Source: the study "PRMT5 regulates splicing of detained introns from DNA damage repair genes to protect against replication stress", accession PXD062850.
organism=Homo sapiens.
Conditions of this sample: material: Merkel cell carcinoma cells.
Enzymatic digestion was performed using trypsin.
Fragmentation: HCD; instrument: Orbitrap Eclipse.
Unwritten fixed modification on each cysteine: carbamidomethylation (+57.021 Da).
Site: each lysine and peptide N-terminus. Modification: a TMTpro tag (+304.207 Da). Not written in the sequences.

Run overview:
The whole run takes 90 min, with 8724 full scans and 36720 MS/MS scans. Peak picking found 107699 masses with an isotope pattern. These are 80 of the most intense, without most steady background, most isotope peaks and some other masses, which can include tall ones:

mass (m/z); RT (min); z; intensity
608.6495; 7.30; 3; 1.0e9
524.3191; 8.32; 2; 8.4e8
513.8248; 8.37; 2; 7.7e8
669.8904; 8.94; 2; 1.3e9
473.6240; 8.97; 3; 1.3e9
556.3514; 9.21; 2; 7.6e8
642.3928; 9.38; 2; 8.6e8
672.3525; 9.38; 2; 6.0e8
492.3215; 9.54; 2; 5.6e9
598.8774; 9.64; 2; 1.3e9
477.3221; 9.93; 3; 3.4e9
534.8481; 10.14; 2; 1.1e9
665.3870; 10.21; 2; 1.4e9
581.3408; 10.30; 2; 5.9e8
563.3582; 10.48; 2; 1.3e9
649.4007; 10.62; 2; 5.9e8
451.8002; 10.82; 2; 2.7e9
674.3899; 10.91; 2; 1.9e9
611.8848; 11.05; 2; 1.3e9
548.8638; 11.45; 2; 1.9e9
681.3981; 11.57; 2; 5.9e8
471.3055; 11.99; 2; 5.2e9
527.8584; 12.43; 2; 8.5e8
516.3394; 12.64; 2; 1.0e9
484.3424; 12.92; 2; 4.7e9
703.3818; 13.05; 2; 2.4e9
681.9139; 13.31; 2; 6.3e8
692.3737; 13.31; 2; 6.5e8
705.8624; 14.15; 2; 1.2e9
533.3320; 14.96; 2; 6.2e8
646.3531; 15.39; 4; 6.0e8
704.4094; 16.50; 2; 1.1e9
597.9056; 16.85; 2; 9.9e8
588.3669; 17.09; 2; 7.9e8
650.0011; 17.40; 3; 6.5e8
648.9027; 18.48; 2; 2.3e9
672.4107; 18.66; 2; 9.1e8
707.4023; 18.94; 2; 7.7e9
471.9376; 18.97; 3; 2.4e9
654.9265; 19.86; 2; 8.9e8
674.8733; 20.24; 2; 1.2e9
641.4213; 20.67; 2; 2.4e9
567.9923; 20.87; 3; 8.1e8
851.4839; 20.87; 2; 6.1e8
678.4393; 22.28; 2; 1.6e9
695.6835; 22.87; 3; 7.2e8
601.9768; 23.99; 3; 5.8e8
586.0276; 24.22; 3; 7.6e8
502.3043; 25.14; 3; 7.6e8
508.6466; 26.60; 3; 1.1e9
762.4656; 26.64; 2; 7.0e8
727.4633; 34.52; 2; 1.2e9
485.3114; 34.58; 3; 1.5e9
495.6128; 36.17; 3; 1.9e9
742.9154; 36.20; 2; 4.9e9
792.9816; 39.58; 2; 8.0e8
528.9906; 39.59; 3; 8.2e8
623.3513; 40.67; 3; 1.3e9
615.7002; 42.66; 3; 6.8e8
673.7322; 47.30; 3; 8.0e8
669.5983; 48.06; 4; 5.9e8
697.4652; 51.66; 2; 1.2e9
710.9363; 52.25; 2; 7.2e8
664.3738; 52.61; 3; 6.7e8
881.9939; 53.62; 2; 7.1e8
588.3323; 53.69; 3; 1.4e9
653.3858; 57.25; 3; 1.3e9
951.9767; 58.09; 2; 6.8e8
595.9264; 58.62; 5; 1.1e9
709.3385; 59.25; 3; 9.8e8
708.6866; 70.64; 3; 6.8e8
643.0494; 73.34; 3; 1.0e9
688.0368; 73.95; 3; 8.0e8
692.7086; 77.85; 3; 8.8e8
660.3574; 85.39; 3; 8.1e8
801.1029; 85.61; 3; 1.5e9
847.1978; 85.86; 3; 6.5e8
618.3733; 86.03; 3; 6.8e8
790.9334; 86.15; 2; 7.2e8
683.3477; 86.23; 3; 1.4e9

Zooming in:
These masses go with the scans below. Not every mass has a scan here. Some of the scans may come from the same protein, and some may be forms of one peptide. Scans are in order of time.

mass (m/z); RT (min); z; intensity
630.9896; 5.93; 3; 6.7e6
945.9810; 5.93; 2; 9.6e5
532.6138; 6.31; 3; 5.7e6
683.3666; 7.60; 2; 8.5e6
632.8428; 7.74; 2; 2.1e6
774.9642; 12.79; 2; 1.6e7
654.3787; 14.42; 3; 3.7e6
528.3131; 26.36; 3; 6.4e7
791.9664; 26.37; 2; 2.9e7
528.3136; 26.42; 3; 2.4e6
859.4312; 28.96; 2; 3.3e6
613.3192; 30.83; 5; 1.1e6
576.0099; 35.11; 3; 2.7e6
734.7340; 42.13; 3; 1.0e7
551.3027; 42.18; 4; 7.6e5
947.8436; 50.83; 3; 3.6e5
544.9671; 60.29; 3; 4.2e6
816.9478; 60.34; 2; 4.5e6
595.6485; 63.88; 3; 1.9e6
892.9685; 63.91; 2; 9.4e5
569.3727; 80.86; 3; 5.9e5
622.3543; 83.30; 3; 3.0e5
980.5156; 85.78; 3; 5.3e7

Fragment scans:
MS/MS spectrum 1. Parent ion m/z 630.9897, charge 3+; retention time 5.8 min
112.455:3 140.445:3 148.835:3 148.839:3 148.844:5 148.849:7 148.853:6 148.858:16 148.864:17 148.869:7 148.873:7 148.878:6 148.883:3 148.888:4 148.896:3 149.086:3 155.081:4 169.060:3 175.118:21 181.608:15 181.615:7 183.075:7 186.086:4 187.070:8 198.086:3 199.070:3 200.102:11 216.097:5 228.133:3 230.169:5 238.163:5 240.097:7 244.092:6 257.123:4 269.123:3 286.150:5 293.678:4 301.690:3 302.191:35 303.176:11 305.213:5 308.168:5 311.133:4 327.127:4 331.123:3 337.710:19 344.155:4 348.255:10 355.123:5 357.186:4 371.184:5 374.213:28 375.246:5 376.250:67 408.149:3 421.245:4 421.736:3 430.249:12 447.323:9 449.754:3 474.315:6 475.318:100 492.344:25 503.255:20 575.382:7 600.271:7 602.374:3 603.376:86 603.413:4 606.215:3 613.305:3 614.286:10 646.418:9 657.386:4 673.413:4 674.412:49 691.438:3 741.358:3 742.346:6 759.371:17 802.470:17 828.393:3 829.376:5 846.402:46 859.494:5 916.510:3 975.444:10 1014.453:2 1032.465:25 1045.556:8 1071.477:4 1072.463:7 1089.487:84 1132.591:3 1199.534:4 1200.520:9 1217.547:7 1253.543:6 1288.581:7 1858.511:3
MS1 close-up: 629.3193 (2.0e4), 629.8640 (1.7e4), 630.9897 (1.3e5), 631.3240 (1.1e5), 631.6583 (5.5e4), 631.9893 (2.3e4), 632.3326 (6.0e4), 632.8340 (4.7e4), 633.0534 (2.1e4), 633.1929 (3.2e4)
Candidate sequences:
1) AVQAQGGESQQEAQR [0.99]
From: Nuclear mitotic apparatus protein 1 (NUMA1, Q14980)
Matched peaks: 169.060 is GE-H2O internal, 175.118 is y1, 186.086 is QG internal, 187.070 is GE internal, 198.086 is SQ-H2O internal, 200.102 is QA internal, 216.097 is SQ internal, 228.133 is VQ internal, 244.092 is GGE internal, 257.123 is QQ internal, 286.150 is y2-NH3, 303.176 is y2, 305.213 is whole tag, 331.123 is GGES internal, 344.155 is SQQ internal, 348.255 is a1, 357.186 is y3-NH3, 371.184 is y6-H2O^2, 374.213 is y3, 376.250 is b1, 447.323 is a2, 475.318 is b2, 503.255 is y4, 575.382 is a3, 600.271 is y11-H2O^2, 603.376 is b3, 613.305 is y5-H2O, 614.286 is y5-NH3, 646.418 is a4, 657.386 is b4-NH3, 674.412 is b4, 741.358 is y6-H2O, 742.346 is y6-NH3, 759.371 is y6, 802.470 is b5, 828.393 is y7-H2O, 829.376 is y7-NH3, 846.402 is y7, 859.494 is b6, 916.510 is b7, 975.444 is y8, 1014.453 is y9-H2O, 1032.465 is y9, 1045.556 is b8, 1071.477 is y10-H2O, 1072.463 is y10-NH3, 1089.487 is y10, 1132.591 is b9, 1199.534 is y11-H2O, 1200.520 is y11-NH3, 1217.547 is y11, 1288.581 is y12

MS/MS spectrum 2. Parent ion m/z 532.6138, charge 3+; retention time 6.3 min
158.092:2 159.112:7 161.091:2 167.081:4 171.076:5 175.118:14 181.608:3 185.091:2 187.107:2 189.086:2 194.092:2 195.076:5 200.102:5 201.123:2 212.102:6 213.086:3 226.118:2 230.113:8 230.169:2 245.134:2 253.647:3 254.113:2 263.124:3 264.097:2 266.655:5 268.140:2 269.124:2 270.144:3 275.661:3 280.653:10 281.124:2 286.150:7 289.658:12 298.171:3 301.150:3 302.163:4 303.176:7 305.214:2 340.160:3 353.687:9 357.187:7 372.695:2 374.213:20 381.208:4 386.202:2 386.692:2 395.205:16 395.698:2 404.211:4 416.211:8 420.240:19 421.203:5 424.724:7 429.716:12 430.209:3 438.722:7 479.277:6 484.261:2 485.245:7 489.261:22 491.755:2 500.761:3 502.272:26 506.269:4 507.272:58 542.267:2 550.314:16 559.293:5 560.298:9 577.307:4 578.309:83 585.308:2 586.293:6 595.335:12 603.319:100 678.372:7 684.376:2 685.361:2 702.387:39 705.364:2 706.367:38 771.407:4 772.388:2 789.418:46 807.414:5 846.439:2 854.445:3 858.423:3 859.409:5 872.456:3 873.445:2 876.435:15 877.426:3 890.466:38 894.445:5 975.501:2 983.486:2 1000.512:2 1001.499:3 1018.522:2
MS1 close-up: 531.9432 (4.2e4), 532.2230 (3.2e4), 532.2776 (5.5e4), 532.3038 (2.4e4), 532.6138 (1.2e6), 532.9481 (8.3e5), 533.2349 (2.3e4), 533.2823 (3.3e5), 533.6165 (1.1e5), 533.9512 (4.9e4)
Candidate sequences:
1) DSAQTSVTQAQR [0.99]
From: Nuclear mitotic apparatus protein 1 (NUMA1, Q14980)
Matched peaks: 158.092 is y1-NH3, 159.112 is SV-CO internal, 161.091 is TS-CO internal, 171.076 is TS-H2O internal, 175.118 is y1, 187.107 is SV internal, 189.086 is TS internal, 200.102 is AQ internal, 201.123 is VT internal, 212.102 is QT-H2O internal, 230.113 is QT internal, 286.150 is y2-NH3, 301.150 is AQT internal, 302.163 is y5^2, 303.176 is y2, 305.214 is whole tag, 357.187 is y3-NH3, 374.213 is y3, 416.211 is QTSV internal, 420.240 is b1, 479.277 is a2, 484.261 is y4-H2O, 485.245 is y4-NH3, 489.261 is b2-H2O, 500.761 is y9-H2O^2, 502.272 is y4, 507.272 is b2, 550.314 is a3, 560.298 is b3-H2O, 578.309 is b3, 585.308 is y5-H2O, 586.293 is y5-NH3, 603.319 is y5, 678.372 is a4, 684.376 is y6-H2O, 685.361 is y6-NH3, 702.387 is y6, 706.367 is b4, 771.407 is y7-H2O, 772.388 is y7-NH3, 789.418 is y7, 807.414 is b5, 872.456 is y8-H2O, 873.445 is y8-NH3, 876.435 is b6-H2O, 877.426 is b6-NH3, 890.466 is y8, 894.445 is b6, 975.501 is b7-H2O, 1000.512 is y9-H2O, 1001.499 is y9-NH3, 1018.522 is y9

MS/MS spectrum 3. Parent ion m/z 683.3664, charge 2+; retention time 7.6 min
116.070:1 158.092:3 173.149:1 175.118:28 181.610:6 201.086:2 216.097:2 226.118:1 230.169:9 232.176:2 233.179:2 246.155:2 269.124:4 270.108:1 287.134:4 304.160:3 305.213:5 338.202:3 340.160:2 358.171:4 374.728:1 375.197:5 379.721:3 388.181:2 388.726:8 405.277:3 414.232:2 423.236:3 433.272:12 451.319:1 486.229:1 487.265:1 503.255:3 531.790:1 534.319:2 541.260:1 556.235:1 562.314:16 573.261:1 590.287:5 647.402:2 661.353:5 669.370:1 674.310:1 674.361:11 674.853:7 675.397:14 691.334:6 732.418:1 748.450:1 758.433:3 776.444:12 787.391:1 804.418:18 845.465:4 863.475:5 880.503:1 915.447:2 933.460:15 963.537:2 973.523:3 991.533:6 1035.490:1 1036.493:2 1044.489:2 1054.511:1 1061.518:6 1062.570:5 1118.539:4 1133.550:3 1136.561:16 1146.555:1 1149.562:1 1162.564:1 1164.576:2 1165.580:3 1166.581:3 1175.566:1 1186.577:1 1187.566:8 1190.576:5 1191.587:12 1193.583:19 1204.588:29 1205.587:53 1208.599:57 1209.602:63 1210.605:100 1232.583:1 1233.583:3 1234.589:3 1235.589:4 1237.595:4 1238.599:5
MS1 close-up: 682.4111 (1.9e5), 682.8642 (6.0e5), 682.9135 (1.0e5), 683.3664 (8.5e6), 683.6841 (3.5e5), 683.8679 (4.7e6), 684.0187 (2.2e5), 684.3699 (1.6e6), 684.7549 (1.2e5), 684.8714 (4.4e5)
Candidate sequences:
1) QELTSQAER [0.99]
From: Nuclear mitotic apparatus protein 1 (NUMA1, Q14980)
Matched peaks: 158.092 is y1-NH3, 175.118 is y1, 287.134 is y2-NH3, 304.160 is y2, 305.213 is whole tag, 358.171 is y3-NH3, 375.197 is y3, 388.181 is TSQA internal, 405.277 is a1, 433.272 is b1, 486.229 is y4-NH3, 503.255 is y4, 534.319 is a2, 562.314 is b2, 573.261 is y5-NH3, 590.287 is y5, 647.402 is a3, 674.310 is y6-NH3, 674.361 is parent-H2O^2, 674.853 is parent-NH3^2, 675.397 is b3, 691.334 is y6, 748.450 is a4, 758.433 is b4-H2O, 776.444 is b4, 787.391 is y7-NH3, 804.418 is y7, 845.465 is b5-H2O, 863.475 is b5, 915.447 is y8-H2O, 933.460 is y8, 963.537 is a6, 973.523 is b6-H2O, 991.533 is b6, 1062.570 is b7

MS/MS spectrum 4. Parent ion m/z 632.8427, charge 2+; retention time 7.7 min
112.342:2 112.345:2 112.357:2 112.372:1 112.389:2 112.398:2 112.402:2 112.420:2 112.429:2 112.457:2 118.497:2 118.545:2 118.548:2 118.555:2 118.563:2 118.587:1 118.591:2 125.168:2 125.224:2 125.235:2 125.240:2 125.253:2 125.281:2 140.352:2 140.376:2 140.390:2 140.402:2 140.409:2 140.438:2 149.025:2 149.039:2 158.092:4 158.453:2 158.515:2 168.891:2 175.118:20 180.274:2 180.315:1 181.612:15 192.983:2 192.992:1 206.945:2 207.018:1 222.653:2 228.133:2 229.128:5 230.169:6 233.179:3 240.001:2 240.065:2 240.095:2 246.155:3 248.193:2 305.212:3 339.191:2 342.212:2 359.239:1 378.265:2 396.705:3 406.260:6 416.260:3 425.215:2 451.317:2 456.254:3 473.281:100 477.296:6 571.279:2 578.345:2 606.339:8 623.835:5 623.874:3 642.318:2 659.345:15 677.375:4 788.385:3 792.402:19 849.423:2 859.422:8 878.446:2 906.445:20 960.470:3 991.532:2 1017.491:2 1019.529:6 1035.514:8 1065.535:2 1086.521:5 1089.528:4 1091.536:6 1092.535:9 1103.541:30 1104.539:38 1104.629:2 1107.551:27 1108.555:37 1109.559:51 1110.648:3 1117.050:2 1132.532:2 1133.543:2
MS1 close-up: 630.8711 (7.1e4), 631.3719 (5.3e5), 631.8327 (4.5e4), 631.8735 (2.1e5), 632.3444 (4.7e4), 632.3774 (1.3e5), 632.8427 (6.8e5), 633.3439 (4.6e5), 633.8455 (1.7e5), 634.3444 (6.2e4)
Candidate sequences:
1) TAEADGGLAR [0.99]
From: Nitric oxide-associated protein 1 (NOA1, Q8NC60)
Matched peaks: 158.092 is y1-NH3, 175.118 is y1, 228.133 is GGL internal, 229.128 is y2-NH3, 246.155 is y2, 305.212 is whole tag, 342.212 is y3-NH3, 359.239 is y3, 378.265 is a1, 406.260 is b1, 416.260 is y4, 456.254 is y5-NH3, 473.281 is y5, 477.296 is b2, 571.279 is y6-NH3, 578.345 is a3, 606.339 is b3, 623.835 is parent-H2O^2, 642.318 is y7-NH3, 659.345 is y7, 677.375 is b4, 788.385 is y8, 792.402 is b5, 849.423 is b6, 859.422 is y9, 878.446 is a7, 906.445 is b7, 991.532 is a8, 1019.529 is b8

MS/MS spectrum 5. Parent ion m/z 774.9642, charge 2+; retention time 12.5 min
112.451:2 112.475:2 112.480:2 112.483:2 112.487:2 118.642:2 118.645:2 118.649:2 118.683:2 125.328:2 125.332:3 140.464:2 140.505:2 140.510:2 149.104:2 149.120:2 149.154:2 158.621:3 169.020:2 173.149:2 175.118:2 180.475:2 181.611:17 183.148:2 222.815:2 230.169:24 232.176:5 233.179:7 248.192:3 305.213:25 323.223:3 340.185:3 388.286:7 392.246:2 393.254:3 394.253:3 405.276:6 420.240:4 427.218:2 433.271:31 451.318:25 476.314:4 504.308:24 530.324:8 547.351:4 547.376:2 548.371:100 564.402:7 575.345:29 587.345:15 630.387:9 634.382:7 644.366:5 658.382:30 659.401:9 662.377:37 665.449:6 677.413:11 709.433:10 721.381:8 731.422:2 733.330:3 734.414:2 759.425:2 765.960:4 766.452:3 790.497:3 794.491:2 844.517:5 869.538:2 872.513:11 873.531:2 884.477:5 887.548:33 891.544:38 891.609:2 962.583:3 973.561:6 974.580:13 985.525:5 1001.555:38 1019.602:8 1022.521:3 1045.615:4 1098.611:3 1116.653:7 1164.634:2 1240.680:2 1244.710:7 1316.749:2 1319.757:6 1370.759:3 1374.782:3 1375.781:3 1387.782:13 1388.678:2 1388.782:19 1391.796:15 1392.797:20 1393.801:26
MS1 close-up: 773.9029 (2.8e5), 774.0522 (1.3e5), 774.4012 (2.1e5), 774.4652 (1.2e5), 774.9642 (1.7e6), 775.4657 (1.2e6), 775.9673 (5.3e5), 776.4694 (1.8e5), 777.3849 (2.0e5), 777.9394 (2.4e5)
Candidate sequences:
1) QAASPLEPK [0.99]
From: Nuclear mitotic apparatus protein 1 (NUMA1, Q14980)
Matched peaks: 305.213 is whole tag, 340.185 is PLE internal, 405.276 is a1, 427.218 is SPLE internal, 433.271 is b1, 451.318 is y1, 476.314 is a2, 504.308 is b2, 547.351 is a3, 548.371 is y2, 575.345 is b3, 634.382 is a4, 644.366 is b4-H2O, 659.401 is y3-H2O, 662.377 is b4, 677.413 is y3, 759.425 is b5, 765.960 is parent-H2O^2, 766.452 is parent-NH3^2, 790.497 is y4, 844.517 is a6, 869.538 is y5-H2O, 872.513 is b6, 887.548 is y5, 973.561 is a7, 974.580 is y6, 1001.555 is b7, 1045.615 is y7, 1098.611 is b8, 1116.653 is y8

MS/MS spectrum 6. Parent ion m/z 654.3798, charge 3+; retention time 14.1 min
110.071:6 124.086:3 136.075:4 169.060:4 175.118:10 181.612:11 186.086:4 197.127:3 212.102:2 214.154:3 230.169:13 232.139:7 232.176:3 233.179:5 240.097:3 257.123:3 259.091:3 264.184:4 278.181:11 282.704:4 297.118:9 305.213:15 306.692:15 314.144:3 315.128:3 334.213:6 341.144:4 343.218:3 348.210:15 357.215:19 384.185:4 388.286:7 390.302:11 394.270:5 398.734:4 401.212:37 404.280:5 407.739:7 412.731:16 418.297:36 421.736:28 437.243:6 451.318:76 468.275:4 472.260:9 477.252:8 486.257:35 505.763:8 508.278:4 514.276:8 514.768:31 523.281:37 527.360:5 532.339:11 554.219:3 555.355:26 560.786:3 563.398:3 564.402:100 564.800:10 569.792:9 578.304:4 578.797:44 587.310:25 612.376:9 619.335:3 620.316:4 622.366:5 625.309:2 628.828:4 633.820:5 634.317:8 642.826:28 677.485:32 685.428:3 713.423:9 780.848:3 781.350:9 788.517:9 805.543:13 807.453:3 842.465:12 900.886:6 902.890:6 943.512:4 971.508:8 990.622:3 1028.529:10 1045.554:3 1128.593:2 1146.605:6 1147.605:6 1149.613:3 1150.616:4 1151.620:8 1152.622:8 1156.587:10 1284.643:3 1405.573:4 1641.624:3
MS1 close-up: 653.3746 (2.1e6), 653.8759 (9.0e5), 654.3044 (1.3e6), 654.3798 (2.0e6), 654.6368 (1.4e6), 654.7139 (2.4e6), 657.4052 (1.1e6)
Candidate sequences:
1) IHGTEEGQQILK [0.99]
From: Nuclear mitotic apparatus protein 1 (NUMA1, Q14980)
Matched peaks: 110.071 is H immonium, 186.086 is GQ internal, 257.123 is QQ internal, 259.091 is EE internal, 278.181 is b2^2, 282.704 is y2^2, 297.118 is EGQ-H2O internal, 305.213 is whole tag, 306.692 is b3^2, 314.144 is GQQ internal, 315.128 is EGQ internal, 348.210 is b4-H2O^2, 357.215 is b4^2, 390.302 is a1, 412.731 is b5-H2O^2, 418.297 is b1, 421.736 is b5^2, 451.318 is y1, 477.252 is b6-H2O^2, 486.257 is b6^2, 505.763 is b7-H2O^2, 514.768 is b7^2, 527.360 is a2, 555.355 is b2, 564.402 is y2, 569.792 is b8-H2O^2, 578.797 is b8^2, 612.376 is b3, 633.820 is b9-H2O^2, 634.317 is b9-NH3^2, 642.826 is b9^2, 677.485 is y3, 685.428 is a4, 713.423 is b4, 788.517 is y4-NH3, 805.543 is y4, 842.465 is b5, 943.512 is a6, 971.508 is b6, 990.622 is y6, 1028.529 is b7, 1128.593 is a8, 1156.587 is b8, 1284.643 is b9

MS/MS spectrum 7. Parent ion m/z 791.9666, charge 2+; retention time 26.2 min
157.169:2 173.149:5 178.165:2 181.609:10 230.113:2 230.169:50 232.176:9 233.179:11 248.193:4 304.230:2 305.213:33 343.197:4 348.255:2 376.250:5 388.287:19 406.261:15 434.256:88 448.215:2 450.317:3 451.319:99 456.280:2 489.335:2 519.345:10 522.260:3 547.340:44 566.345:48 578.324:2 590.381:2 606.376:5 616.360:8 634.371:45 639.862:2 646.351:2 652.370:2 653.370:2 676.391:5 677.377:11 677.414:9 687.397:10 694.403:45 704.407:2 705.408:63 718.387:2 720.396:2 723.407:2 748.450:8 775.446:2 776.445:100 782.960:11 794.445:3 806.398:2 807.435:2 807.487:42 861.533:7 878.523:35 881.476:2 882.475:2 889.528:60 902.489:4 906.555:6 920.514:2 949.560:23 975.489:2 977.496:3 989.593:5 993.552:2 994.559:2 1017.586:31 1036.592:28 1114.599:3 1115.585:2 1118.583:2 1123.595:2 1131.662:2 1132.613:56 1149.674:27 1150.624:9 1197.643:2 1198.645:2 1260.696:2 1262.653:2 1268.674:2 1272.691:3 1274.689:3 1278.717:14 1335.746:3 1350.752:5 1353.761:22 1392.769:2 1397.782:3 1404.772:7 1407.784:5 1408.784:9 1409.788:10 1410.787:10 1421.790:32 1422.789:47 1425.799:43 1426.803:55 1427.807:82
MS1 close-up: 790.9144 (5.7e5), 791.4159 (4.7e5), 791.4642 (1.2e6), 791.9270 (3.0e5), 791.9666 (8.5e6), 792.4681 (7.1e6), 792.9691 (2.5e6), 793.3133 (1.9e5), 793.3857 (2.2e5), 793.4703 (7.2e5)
Candidate sequences:
1) ELSAALQDK [0.99]
From: Nuclear mitotic apparatus protein 1 (NUMA1, Q14980)
Matched peaks: 230.113 is SAA internal, 305.213 is whole tag, 343.197 is LSAA internal, 406.261 is a1, 434.256 is b1, 451.319 is y1, 519.345 is a2, 547.340 is b2, 566.345 is y2, 606.376 is a3, 616.360 is b3-H2O, 634.371 is b3, 676.391 is y3-H2O, 677.377 is y3-NH3, 677.414 is a4, 687.397 is b4-H2O, 694.403 is y3, 705.408 is b4, 748.450 is a5, 776.445 is b5, 782.960 is parent-H2O^2, 807.487 is y4, 861.533 is a6, 878.523 is y5, 889.528 is b6, 949.560 is y6, 989.593 is a7, 1017.586 is b7, 1036.592 is y7, 1114.599 is b8-H2O, 1115.585 is b8-NH3, 1131.662 is y8-H2O, 1132.613 is b8, 1149.674 is y8

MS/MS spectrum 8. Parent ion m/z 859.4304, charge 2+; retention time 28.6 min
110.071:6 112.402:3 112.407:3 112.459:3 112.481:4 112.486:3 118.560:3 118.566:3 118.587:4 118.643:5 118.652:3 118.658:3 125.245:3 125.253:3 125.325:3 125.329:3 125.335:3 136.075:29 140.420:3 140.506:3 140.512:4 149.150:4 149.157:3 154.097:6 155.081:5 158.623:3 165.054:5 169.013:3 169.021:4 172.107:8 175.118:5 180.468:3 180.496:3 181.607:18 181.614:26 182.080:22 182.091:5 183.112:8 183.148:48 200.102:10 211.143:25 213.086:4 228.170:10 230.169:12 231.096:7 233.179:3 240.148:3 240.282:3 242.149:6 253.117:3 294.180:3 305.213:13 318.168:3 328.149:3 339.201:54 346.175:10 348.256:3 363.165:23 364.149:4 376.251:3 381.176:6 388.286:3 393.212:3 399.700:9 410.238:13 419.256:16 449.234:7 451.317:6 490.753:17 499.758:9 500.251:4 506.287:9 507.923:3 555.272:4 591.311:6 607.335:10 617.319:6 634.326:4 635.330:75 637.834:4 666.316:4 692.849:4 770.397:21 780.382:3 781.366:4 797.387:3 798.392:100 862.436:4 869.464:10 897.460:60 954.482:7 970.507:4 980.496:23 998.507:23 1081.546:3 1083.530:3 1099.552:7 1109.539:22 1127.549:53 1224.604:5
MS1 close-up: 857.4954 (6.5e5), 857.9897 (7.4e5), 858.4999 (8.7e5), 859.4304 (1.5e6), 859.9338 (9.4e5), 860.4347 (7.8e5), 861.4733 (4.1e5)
Candidate sequences:
1) NSEYVTEPIQAY [0.99]
From: Xaa-Pro aminopeptidase 1 (XPNPEP1, Q9NQW7)
Matched peaks: 136.075 is Y immonium, 172.107 is QA-CO internal, 182.080 is y1, 183.148 is PI-CO internal, 200.102 is QA internal, 211.143 is PI internal, 213.086 is TE-H2O internal, 231.096 is TE internal, 242.149 is IQ internal, 253.117 is y2, 305.213 is whole tag, 328.149 is TEP internal, 339.201 is PIQ internal, 363.165 is y3-H2O, 364.149 is y3-NH3, 381.176 is y3, 410.238 is PIQA internal, 419.256 is b1, 506.287 is b2, 591.311 is y5, 607.335 is a3, 617.319 is b3-H2O, 635.330 is b3, 770.397 is a4, 780.382 is b4-H2O, 781.366 is b4-NH3, 798.392 is b4, 869.464 is a5, 897.460 is b5, 970.507 is a6, 980.496 is b6-H2O, 998.507 is b6, 1083.530 is y9, 1099.552 is a7, 1109.539 is b7-H2O, 1127.549 is b7, 1224.604 is b8

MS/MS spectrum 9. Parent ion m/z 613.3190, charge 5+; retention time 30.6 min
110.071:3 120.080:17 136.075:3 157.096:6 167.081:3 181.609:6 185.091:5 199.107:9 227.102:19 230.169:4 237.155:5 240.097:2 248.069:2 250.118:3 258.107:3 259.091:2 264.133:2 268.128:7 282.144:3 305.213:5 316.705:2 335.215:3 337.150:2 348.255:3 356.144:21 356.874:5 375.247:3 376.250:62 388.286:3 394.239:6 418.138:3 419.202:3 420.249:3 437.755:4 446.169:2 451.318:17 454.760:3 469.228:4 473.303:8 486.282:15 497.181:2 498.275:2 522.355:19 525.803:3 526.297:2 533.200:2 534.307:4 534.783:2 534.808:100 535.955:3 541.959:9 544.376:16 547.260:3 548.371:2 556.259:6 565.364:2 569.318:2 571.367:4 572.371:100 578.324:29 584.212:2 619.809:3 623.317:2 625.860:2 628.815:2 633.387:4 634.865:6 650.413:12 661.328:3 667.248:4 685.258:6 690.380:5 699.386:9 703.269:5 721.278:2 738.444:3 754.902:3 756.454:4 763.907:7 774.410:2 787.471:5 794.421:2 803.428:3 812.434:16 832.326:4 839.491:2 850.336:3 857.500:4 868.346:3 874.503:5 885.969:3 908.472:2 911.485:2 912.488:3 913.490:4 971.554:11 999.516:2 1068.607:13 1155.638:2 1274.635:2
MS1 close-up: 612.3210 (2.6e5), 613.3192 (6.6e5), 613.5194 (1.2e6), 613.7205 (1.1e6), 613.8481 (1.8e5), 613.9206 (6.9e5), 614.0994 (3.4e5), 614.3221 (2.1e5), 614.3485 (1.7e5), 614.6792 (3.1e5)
Candidate sequences:
1) APVPSTCSSTFPEELSPPSHQAK [0.99]
From: Nuclear mitotic apparatus protein 1 (NUMA1, Q14980)
Matched peaks: 110.071 is H immonium, 120.080 is F immonium, 157.096 is PS-CO internal, 167.081 is PS-H2O internal, 185.091 is PS internal, 199.107 is PE-CO internal, 227.102 is PE internal, 248.069 is CS internal, 259.091 is EE internal, 264.133 is SPP-H2O internal, 282.144 is SPP internal, 305.213 is whole tag, 348.255 is a1, 356.144 is PEE internal, 356.874 is y7^3, 376.250 is b1, 394.239 is y4^2, 419.202 is PPSH internal, 437.755 is y5^2, 446.169 is PSTC internal, 451.318 is y1, 469.228 is PEEL internal, 473.303 is b2, 486.282 is y6^2, 522.355 is y2, 525.803 is y7-H2O^2, 526.297 is y7-NH3^2, 533.200 is PSTCS internal, 534.808 is y7^2, 541.959 is y12^3, 544.376 is a3, 547.260 is PPSHQ internal, 556.259 is PEELS internal, 569.318 is y8-H2O^2, 572.371 is b3, 578.324 is y8^2, 625.860 is y9-H2O^2, 633.387 is y3-NH3, 634.865 is y9^2, 650.413 is y3, 690.380 is y10-H2O^2, 699.386 is y10^2, 738.444 is b5-H2O, 754.902 is y11-H2O^2, 756.454 is b5, 763.907 is y11^2, 787.471 is y4, 803.428 is y12-H2O^2, 812.434 is y12^2, 839.491 is b6-H2O, 857.500 is b6, 874.503 is y5, 885.969 is y13^2, 971.554 is y6, 999.516 is b7-H2O, 1068.607 is y7, 1155.638 is y8, 1274.635 is b10-H2O

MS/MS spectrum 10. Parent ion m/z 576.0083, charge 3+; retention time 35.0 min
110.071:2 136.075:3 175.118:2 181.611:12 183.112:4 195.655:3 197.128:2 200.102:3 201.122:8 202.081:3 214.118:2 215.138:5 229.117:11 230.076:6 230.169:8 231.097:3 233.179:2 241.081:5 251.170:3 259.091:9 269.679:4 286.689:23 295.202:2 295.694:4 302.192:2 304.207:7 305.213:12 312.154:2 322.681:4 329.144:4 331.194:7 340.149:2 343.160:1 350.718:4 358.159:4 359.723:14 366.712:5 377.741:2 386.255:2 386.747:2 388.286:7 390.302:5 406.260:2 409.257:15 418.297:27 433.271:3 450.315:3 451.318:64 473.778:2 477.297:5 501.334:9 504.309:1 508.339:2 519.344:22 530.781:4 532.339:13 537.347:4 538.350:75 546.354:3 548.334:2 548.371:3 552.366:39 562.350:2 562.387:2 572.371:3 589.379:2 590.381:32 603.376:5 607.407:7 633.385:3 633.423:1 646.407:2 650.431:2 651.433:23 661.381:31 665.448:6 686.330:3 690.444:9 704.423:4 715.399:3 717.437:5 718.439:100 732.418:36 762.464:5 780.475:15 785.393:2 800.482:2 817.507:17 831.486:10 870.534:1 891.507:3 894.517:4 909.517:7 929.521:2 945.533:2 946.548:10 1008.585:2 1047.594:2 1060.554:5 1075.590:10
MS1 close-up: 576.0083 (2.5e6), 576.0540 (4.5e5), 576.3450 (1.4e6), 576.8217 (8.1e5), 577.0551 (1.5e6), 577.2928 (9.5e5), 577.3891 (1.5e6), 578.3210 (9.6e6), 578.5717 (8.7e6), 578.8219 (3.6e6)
Candidate sequences:
1) LTAQVEELSK [0.90]
From: a variant or close relative of Nuclear mitotic apparatus protein 1 (NUMA1, Q14980)
Matched peaks: 183.112 is LS-H2O internal, 200.102 is AQ internal, 201.122 is LS internal, 229.117 is VE internal, 231.097 is EE-CO internal, 241.081 is EE-H2O internal, 259.091 is EE internal, 269.679 is y2^2, 305.213 is whole tag, 340.149 is VEE-H2O internal, 358.159 is VEE internal, 390.302 is a1, 418.297 is b1, 451.318 is y1, 501.334 is b2-H2O, 519.344 is b2, 538.350 is y2, 562.387 is a3, 572.371 is b3-H2O, 590.381 is b3, 633.423 is y3-H2O, 651.433 is y3, 690.444 is a4, 718.439 is b4, 762.464 is y4-H2O, 780.475 is y4, 800.482 is b5-NH3, 817.507 is b5, 891.507 is y5-H2O, 909.517 is y5, 929.521 is b6-NH3, 946.548 is b6, 1008.585 is y6, 1047.594 is a7, 1075.590 is b7

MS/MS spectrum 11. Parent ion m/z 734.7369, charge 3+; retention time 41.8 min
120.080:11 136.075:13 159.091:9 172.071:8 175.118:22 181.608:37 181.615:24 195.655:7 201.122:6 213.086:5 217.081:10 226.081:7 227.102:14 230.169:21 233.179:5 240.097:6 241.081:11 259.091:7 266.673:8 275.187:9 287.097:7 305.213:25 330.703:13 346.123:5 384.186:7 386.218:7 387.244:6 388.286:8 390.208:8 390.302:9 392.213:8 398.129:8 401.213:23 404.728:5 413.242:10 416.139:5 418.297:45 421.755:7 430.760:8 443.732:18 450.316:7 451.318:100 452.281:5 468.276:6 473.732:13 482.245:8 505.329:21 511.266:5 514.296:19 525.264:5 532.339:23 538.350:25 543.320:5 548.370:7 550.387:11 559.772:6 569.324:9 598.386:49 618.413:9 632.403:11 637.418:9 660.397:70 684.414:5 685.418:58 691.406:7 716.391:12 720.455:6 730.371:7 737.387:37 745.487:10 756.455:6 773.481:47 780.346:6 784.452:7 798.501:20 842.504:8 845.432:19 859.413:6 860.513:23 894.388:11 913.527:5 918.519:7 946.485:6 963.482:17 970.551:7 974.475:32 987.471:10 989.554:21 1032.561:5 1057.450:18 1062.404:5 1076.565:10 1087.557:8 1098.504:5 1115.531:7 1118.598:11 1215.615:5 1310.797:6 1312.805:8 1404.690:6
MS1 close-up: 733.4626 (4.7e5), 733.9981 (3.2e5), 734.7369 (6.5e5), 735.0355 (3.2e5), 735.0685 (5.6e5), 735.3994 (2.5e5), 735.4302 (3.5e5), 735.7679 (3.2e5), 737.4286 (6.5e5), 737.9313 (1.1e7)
Candidate sequences:
1) INQLSEENGDLSFK [0.90]
From: Nuclear mitotic apparatus protein 1 (NUMA1, Q14980)
Matched peaks: 120.080 is F immonium, 287.097 is NGD internal, 305.213 is whole tag, 346.123 is SEE internal, 390.302 is a1, 416.139 is ENGD internal, 418.297 is b1, 451.318 is y1, 532.339 is b2, 598.386 is y2, 632.403 is a3, 660.397 is b3, 685.418 is y3, 745.487 is a4, 756.455 is b4-NH3, 773.481 is b4, 798.501 is y4, 842.504 is b5-H2O, 860.513 is b5, 913.527 is y5, 970.551 is y6, 989.554 is b6, 1118.598 is b7, 1215.615 is b8-NH3, 1404.690 is b10

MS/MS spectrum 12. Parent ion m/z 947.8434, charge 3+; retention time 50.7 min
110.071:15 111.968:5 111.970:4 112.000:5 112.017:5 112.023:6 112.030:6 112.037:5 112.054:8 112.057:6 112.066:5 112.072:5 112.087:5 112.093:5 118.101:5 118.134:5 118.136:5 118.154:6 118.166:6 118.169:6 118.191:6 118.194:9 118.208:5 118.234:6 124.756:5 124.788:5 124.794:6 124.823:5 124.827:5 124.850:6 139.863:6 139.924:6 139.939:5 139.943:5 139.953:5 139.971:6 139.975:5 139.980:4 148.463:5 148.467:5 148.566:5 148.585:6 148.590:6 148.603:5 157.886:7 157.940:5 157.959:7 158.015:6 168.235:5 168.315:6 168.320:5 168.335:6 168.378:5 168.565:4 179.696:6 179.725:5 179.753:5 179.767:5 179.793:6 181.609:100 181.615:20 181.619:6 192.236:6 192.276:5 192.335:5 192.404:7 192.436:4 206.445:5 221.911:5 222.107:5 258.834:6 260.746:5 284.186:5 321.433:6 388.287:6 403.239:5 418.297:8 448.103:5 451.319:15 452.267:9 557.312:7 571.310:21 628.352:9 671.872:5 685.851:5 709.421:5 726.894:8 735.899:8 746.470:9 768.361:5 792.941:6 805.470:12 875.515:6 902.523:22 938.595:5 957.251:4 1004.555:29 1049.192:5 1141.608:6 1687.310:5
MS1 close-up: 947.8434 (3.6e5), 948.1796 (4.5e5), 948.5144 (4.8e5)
Candidate sequences:
1) LSQLEEHLSQLQDNPPQEK [0.90]
From: Nuclear mitotic apparatus protein 1 (NUMA1, Q14980)
Matched peaks: 110.071 is H immonium, 403.239 is y4^2, 418.297 is b1, 451.319 is y1, 571.310 is b7^2, 746.470 is b4, 805.470 is y4, 875.515 is b5, 902.523 is y5, 1004.555 is b6, 1141.608 is b7

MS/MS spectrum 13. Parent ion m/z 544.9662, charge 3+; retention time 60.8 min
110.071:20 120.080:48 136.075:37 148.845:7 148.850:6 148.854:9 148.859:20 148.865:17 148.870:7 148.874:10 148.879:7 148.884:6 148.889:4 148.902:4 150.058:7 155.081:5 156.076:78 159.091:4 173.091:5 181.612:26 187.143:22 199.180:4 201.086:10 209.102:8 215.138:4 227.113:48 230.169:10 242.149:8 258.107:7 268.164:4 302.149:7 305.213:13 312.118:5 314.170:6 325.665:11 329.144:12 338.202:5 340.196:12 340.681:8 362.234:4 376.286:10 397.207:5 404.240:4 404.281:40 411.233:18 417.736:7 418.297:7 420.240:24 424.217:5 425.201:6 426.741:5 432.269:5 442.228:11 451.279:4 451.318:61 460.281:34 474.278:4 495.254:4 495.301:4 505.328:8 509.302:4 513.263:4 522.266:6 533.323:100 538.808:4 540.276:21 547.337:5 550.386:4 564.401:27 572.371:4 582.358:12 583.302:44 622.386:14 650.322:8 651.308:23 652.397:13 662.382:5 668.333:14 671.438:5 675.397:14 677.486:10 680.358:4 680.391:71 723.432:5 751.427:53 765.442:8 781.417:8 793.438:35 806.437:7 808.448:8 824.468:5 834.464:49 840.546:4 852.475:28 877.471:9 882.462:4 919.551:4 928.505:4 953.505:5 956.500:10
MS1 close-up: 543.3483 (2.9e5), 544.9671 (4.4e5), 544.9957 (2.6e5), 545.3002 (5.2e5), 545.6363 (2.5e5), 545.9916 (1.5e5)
Candidate sequences:
1) VEFATLQEALAH [0.99]
From: Nuclear mitotic apparatus protein 1 (NUMA1, Q14980)
Matched peaks: 110.071 is H immonium, 120.080 is F immonium, 155.081 is AT-H2O internal, 156.076 is y1, 173.091 is AT internal, 187.143 is TL-CO internal, 201.086 is EA internal, 209.102 is y2-H2O, 215.138 is TL internal, 227.113 is y2, 242.149 is LQ internal, 258.107 is QE internal, 305.213 is whole tag, 314.170 is EAL internal, 325.665 is y6-H2O^2, 329.144 is QEA internal, 340.196 is y3, 376.286 is a1, 404.281 is b1, 411.233 is y4, 442.228 is LQEA internal, 505.328 is a2, 522.266 is y5-H2O, 533.323 is b2, 540.276 is y5, 650.322 is y6-H2O, 651.308 is y6-NH3, 652.397 is a3, 662.382 is b3-H2O, 668.333 is y6, 680.391 is b3, 723.432 is a4, 751.427 is b4, 781.417 is y7, 834.464 is b5-H2O, 852.475 is b5, 882.462 is y8, 953.505 is y9

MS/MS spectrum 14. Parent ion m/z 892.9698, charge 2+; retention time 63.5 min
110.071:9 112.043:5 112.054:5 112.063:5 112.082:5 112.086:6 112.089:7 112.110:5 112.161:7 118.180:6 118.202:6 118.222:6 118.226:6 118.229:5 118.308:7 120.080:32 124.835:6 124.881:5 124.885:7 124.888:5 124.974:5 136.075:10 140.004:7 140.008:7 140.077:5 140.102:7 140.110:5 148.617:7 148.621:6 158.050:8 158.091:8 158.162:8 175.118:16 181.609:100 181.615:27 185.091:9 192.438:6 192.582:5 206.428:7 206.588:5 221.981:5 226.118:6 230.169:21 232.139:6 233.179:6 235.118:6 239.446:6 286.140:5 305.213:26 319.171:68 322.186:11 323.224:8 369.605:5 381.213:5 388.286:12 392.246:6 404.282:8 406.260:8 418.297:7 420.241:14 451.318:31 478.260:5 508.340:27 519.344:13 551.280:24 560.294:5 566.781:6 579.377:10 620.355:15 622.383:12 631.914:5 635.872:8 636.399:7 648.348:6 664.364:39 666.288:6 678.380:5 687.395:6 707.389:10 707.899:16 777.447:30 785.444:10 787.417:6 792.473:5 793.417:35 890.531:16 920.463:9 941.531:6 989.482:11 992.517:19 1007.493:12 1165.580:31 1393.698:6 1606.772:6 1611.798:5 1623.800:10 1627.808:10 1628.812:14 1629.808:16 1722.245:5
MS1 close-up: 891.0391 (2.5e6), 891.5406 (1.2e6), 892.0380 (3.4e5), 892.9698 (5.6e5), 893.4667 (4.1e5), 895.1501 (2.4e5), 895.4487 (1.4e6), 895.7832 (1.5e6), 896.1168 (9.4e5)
Candidate sequences:
1) SLDSLGDVFLDSGR [0.99]
From: Nuclear mitotic apparatus protein 1 (NUMA1, Q14980)
Matched peaks: 112.086 is R-NH3 immonium, 120.080 is F immonium, 158.091 is y1-NH3, 175.118 is y1, 232.139 is y2, 286.140 is LGD internal, 305.213 is whole tag, 319.171 is y3, 392.246 is b1, 620.355 is b3, 707.389 is b4, 793.417 is y7, 992.517 is b7, 1165.580 is y11, 1393.698 is y13

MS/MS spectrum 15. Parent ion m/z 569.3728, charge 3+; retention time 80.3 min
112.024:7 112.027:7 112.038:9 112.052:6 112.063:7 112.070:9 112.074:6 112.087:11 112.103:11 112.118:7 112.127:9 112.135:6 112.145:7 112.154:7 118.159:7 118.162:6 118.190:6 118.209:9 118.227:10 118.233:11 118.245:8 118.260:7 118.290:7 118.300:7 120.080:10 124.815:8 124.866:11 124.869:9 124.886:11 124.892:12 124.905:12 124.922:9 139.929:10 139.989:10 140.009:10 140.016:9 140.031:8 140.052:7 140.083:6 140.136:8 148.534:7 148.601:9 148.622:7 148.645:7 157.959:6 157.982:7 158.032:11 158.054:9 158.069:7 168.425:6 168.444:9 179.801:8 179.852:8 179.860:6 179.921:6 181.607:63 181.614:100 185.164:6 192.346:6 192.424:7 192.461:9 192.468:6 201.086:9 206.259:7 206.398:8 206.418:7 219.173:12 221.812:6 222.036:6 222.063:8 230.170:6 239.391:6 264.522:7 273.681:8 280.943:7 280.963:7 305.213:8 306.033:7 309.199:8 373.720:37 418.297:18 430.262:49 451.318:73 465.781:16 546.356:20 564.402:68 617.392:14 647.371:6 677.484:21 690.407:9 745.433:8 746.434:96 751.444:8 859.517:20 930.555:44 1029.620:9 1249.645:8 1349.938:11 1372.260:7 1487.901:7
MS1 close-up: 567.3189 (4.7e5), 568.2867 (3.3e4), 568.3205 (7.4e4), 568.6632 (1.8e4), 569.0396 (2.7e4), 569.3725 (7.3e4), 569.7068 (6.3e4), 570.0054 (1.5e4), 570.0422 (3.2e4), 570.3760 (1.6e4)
Candidate sequences:
1) IQAELAVILK [0.99]
From: Nuclear mitotic apparatus protein 1 (NUMA1, Q14980)
Matched peaks: 305.213 is whole tag, 418.297 is b1, 451.318 is y1, 546.356 is b2, 564.402 is y2, 617.392 is b3, 677.484 is y3, 746.434 is b4, 859.517 is b5, 930.555 is b6, 1029.620 is b7

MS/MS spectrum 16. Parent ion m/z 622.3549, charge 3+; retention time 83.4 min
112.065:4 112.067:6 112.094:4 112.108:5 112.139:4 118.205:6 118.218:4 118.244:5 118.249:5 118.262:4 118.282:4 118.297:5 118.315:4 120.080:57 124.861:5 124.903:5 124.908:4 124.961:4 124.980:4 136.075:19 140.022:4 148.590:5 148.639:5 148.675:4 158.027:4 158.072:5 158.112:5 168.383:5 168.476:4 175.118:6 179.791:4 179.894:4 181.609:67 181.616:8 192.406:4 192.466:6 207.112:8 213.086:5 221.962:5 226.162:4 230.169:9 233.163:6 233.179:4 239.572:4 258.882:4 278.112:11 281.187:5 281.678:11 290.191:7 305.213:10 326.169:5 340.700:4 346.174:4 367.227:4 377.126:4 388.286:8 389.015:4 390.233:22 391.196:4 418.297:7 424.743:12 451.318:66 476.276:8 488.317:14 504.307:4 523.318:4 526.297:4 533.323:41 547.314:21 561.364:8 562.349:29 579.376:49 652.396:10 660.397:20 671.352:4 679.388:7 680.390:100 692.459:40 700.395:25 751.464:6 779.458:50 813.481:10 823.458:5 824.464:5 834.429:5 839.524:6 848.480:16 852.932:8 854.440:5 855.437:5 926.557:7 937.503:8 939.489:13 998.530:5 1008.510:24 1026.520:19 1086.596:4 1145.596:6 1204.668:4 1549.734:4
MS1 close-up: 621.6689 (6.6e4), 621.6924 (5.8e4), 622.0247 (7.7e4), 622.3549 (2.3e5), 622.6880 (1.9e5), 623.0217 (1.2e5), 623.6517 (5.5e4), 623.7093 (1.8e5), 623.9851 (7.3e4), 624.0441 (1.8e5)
Candidate sequences:
1) LDFVCSFLQK [0.99]
From: Nuclear mitotic apparatus protein 1 (NUMA1, Q14980)
Matched peaks: 120.080 is F immonium, 226.162 is y1^2, 281.678 is y2-NH3^2, 290.191 is y2^2, 305.213 is whole tag, 418.297 is b1, 451.318 is y1, 533.323 is b2, 561.364 is y2-H2O, 562.349 is y2-NH3, 579.376 is y2, 652.396 is a3, 680.390 is b3, 692.459 is y3, 751.464 is a4, 779.458 is b4, 839.524 is y4, 926.557 is y5, 939.489 is b5, 998.530 is a6, 1008.510 is b6-H2O, 1026.520 is b6, 1086.596 is y6

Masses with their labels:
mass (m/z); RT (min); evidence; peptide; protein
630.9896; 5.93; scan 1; AVQAQGGESQQEAQR; NUMA1
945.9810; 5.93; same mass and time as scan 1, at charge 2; AVQAQGGESQQEAQR; NUMA1
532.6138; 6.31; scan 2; DSAQTSVTQAQR; NUMA1
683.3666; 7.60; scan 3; QELTSQAER; NUMA1
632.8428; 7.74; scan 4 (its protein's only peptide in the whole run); TAEADGGLAR; NOA1 (rests on one peptide)
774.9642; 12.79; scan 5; QAASPLEPK; NUMA1
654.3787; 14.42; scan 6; IHGTEEGQQILK; NUMA1
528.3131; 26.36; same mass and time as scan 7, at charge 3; ELSAALQDK; NUMA1
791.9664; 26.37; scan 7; ELSAALQDK; NUMA1
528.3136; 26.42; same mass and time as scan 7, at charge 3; ELSAALQDK; NUMA1
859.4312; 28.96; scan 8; NSEYVTEPIQAY; XPNPEP1
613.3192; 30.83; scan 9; APVPSTCSSTFPEELSPPSHQAK; NUMA1
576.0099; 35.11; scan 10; LTAQVEELSK; a variant or close relative of NUMA1
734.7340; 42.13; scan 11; INQLSEENGDLSFK; NUMA1
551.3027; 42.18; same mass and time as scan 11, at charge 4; INQLSEENGDLSFK; NUMA1
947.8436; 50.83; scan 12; LSQLEEHLSQLQDNPPQEK; NUMA1
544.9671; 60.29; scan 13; VEFATLQEALAH; NUMA1
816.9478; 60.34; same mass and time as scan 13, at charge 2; VEFATLQEALAH; NUMA1
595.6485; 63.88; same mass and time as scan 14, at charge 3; SLDSLGDVFLDSGR; NUMA1
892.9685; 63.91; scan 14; SLDSLGDVFLDSGR; NUMA1
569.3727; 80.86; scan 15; IQAELAVILK; NUMA1
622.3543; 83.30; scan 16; LDFVCSFLQK; NUMA1
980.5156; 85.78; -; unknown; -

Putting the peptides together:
- Scans 1, 2, 3, 5, 6, 7, 9, 10, 11, 12, 13, 14, 15 and 16: 14 peptides of Nuclear mitotic apparatus protein 1 (NUMA1, Q14980) or of its close relatives.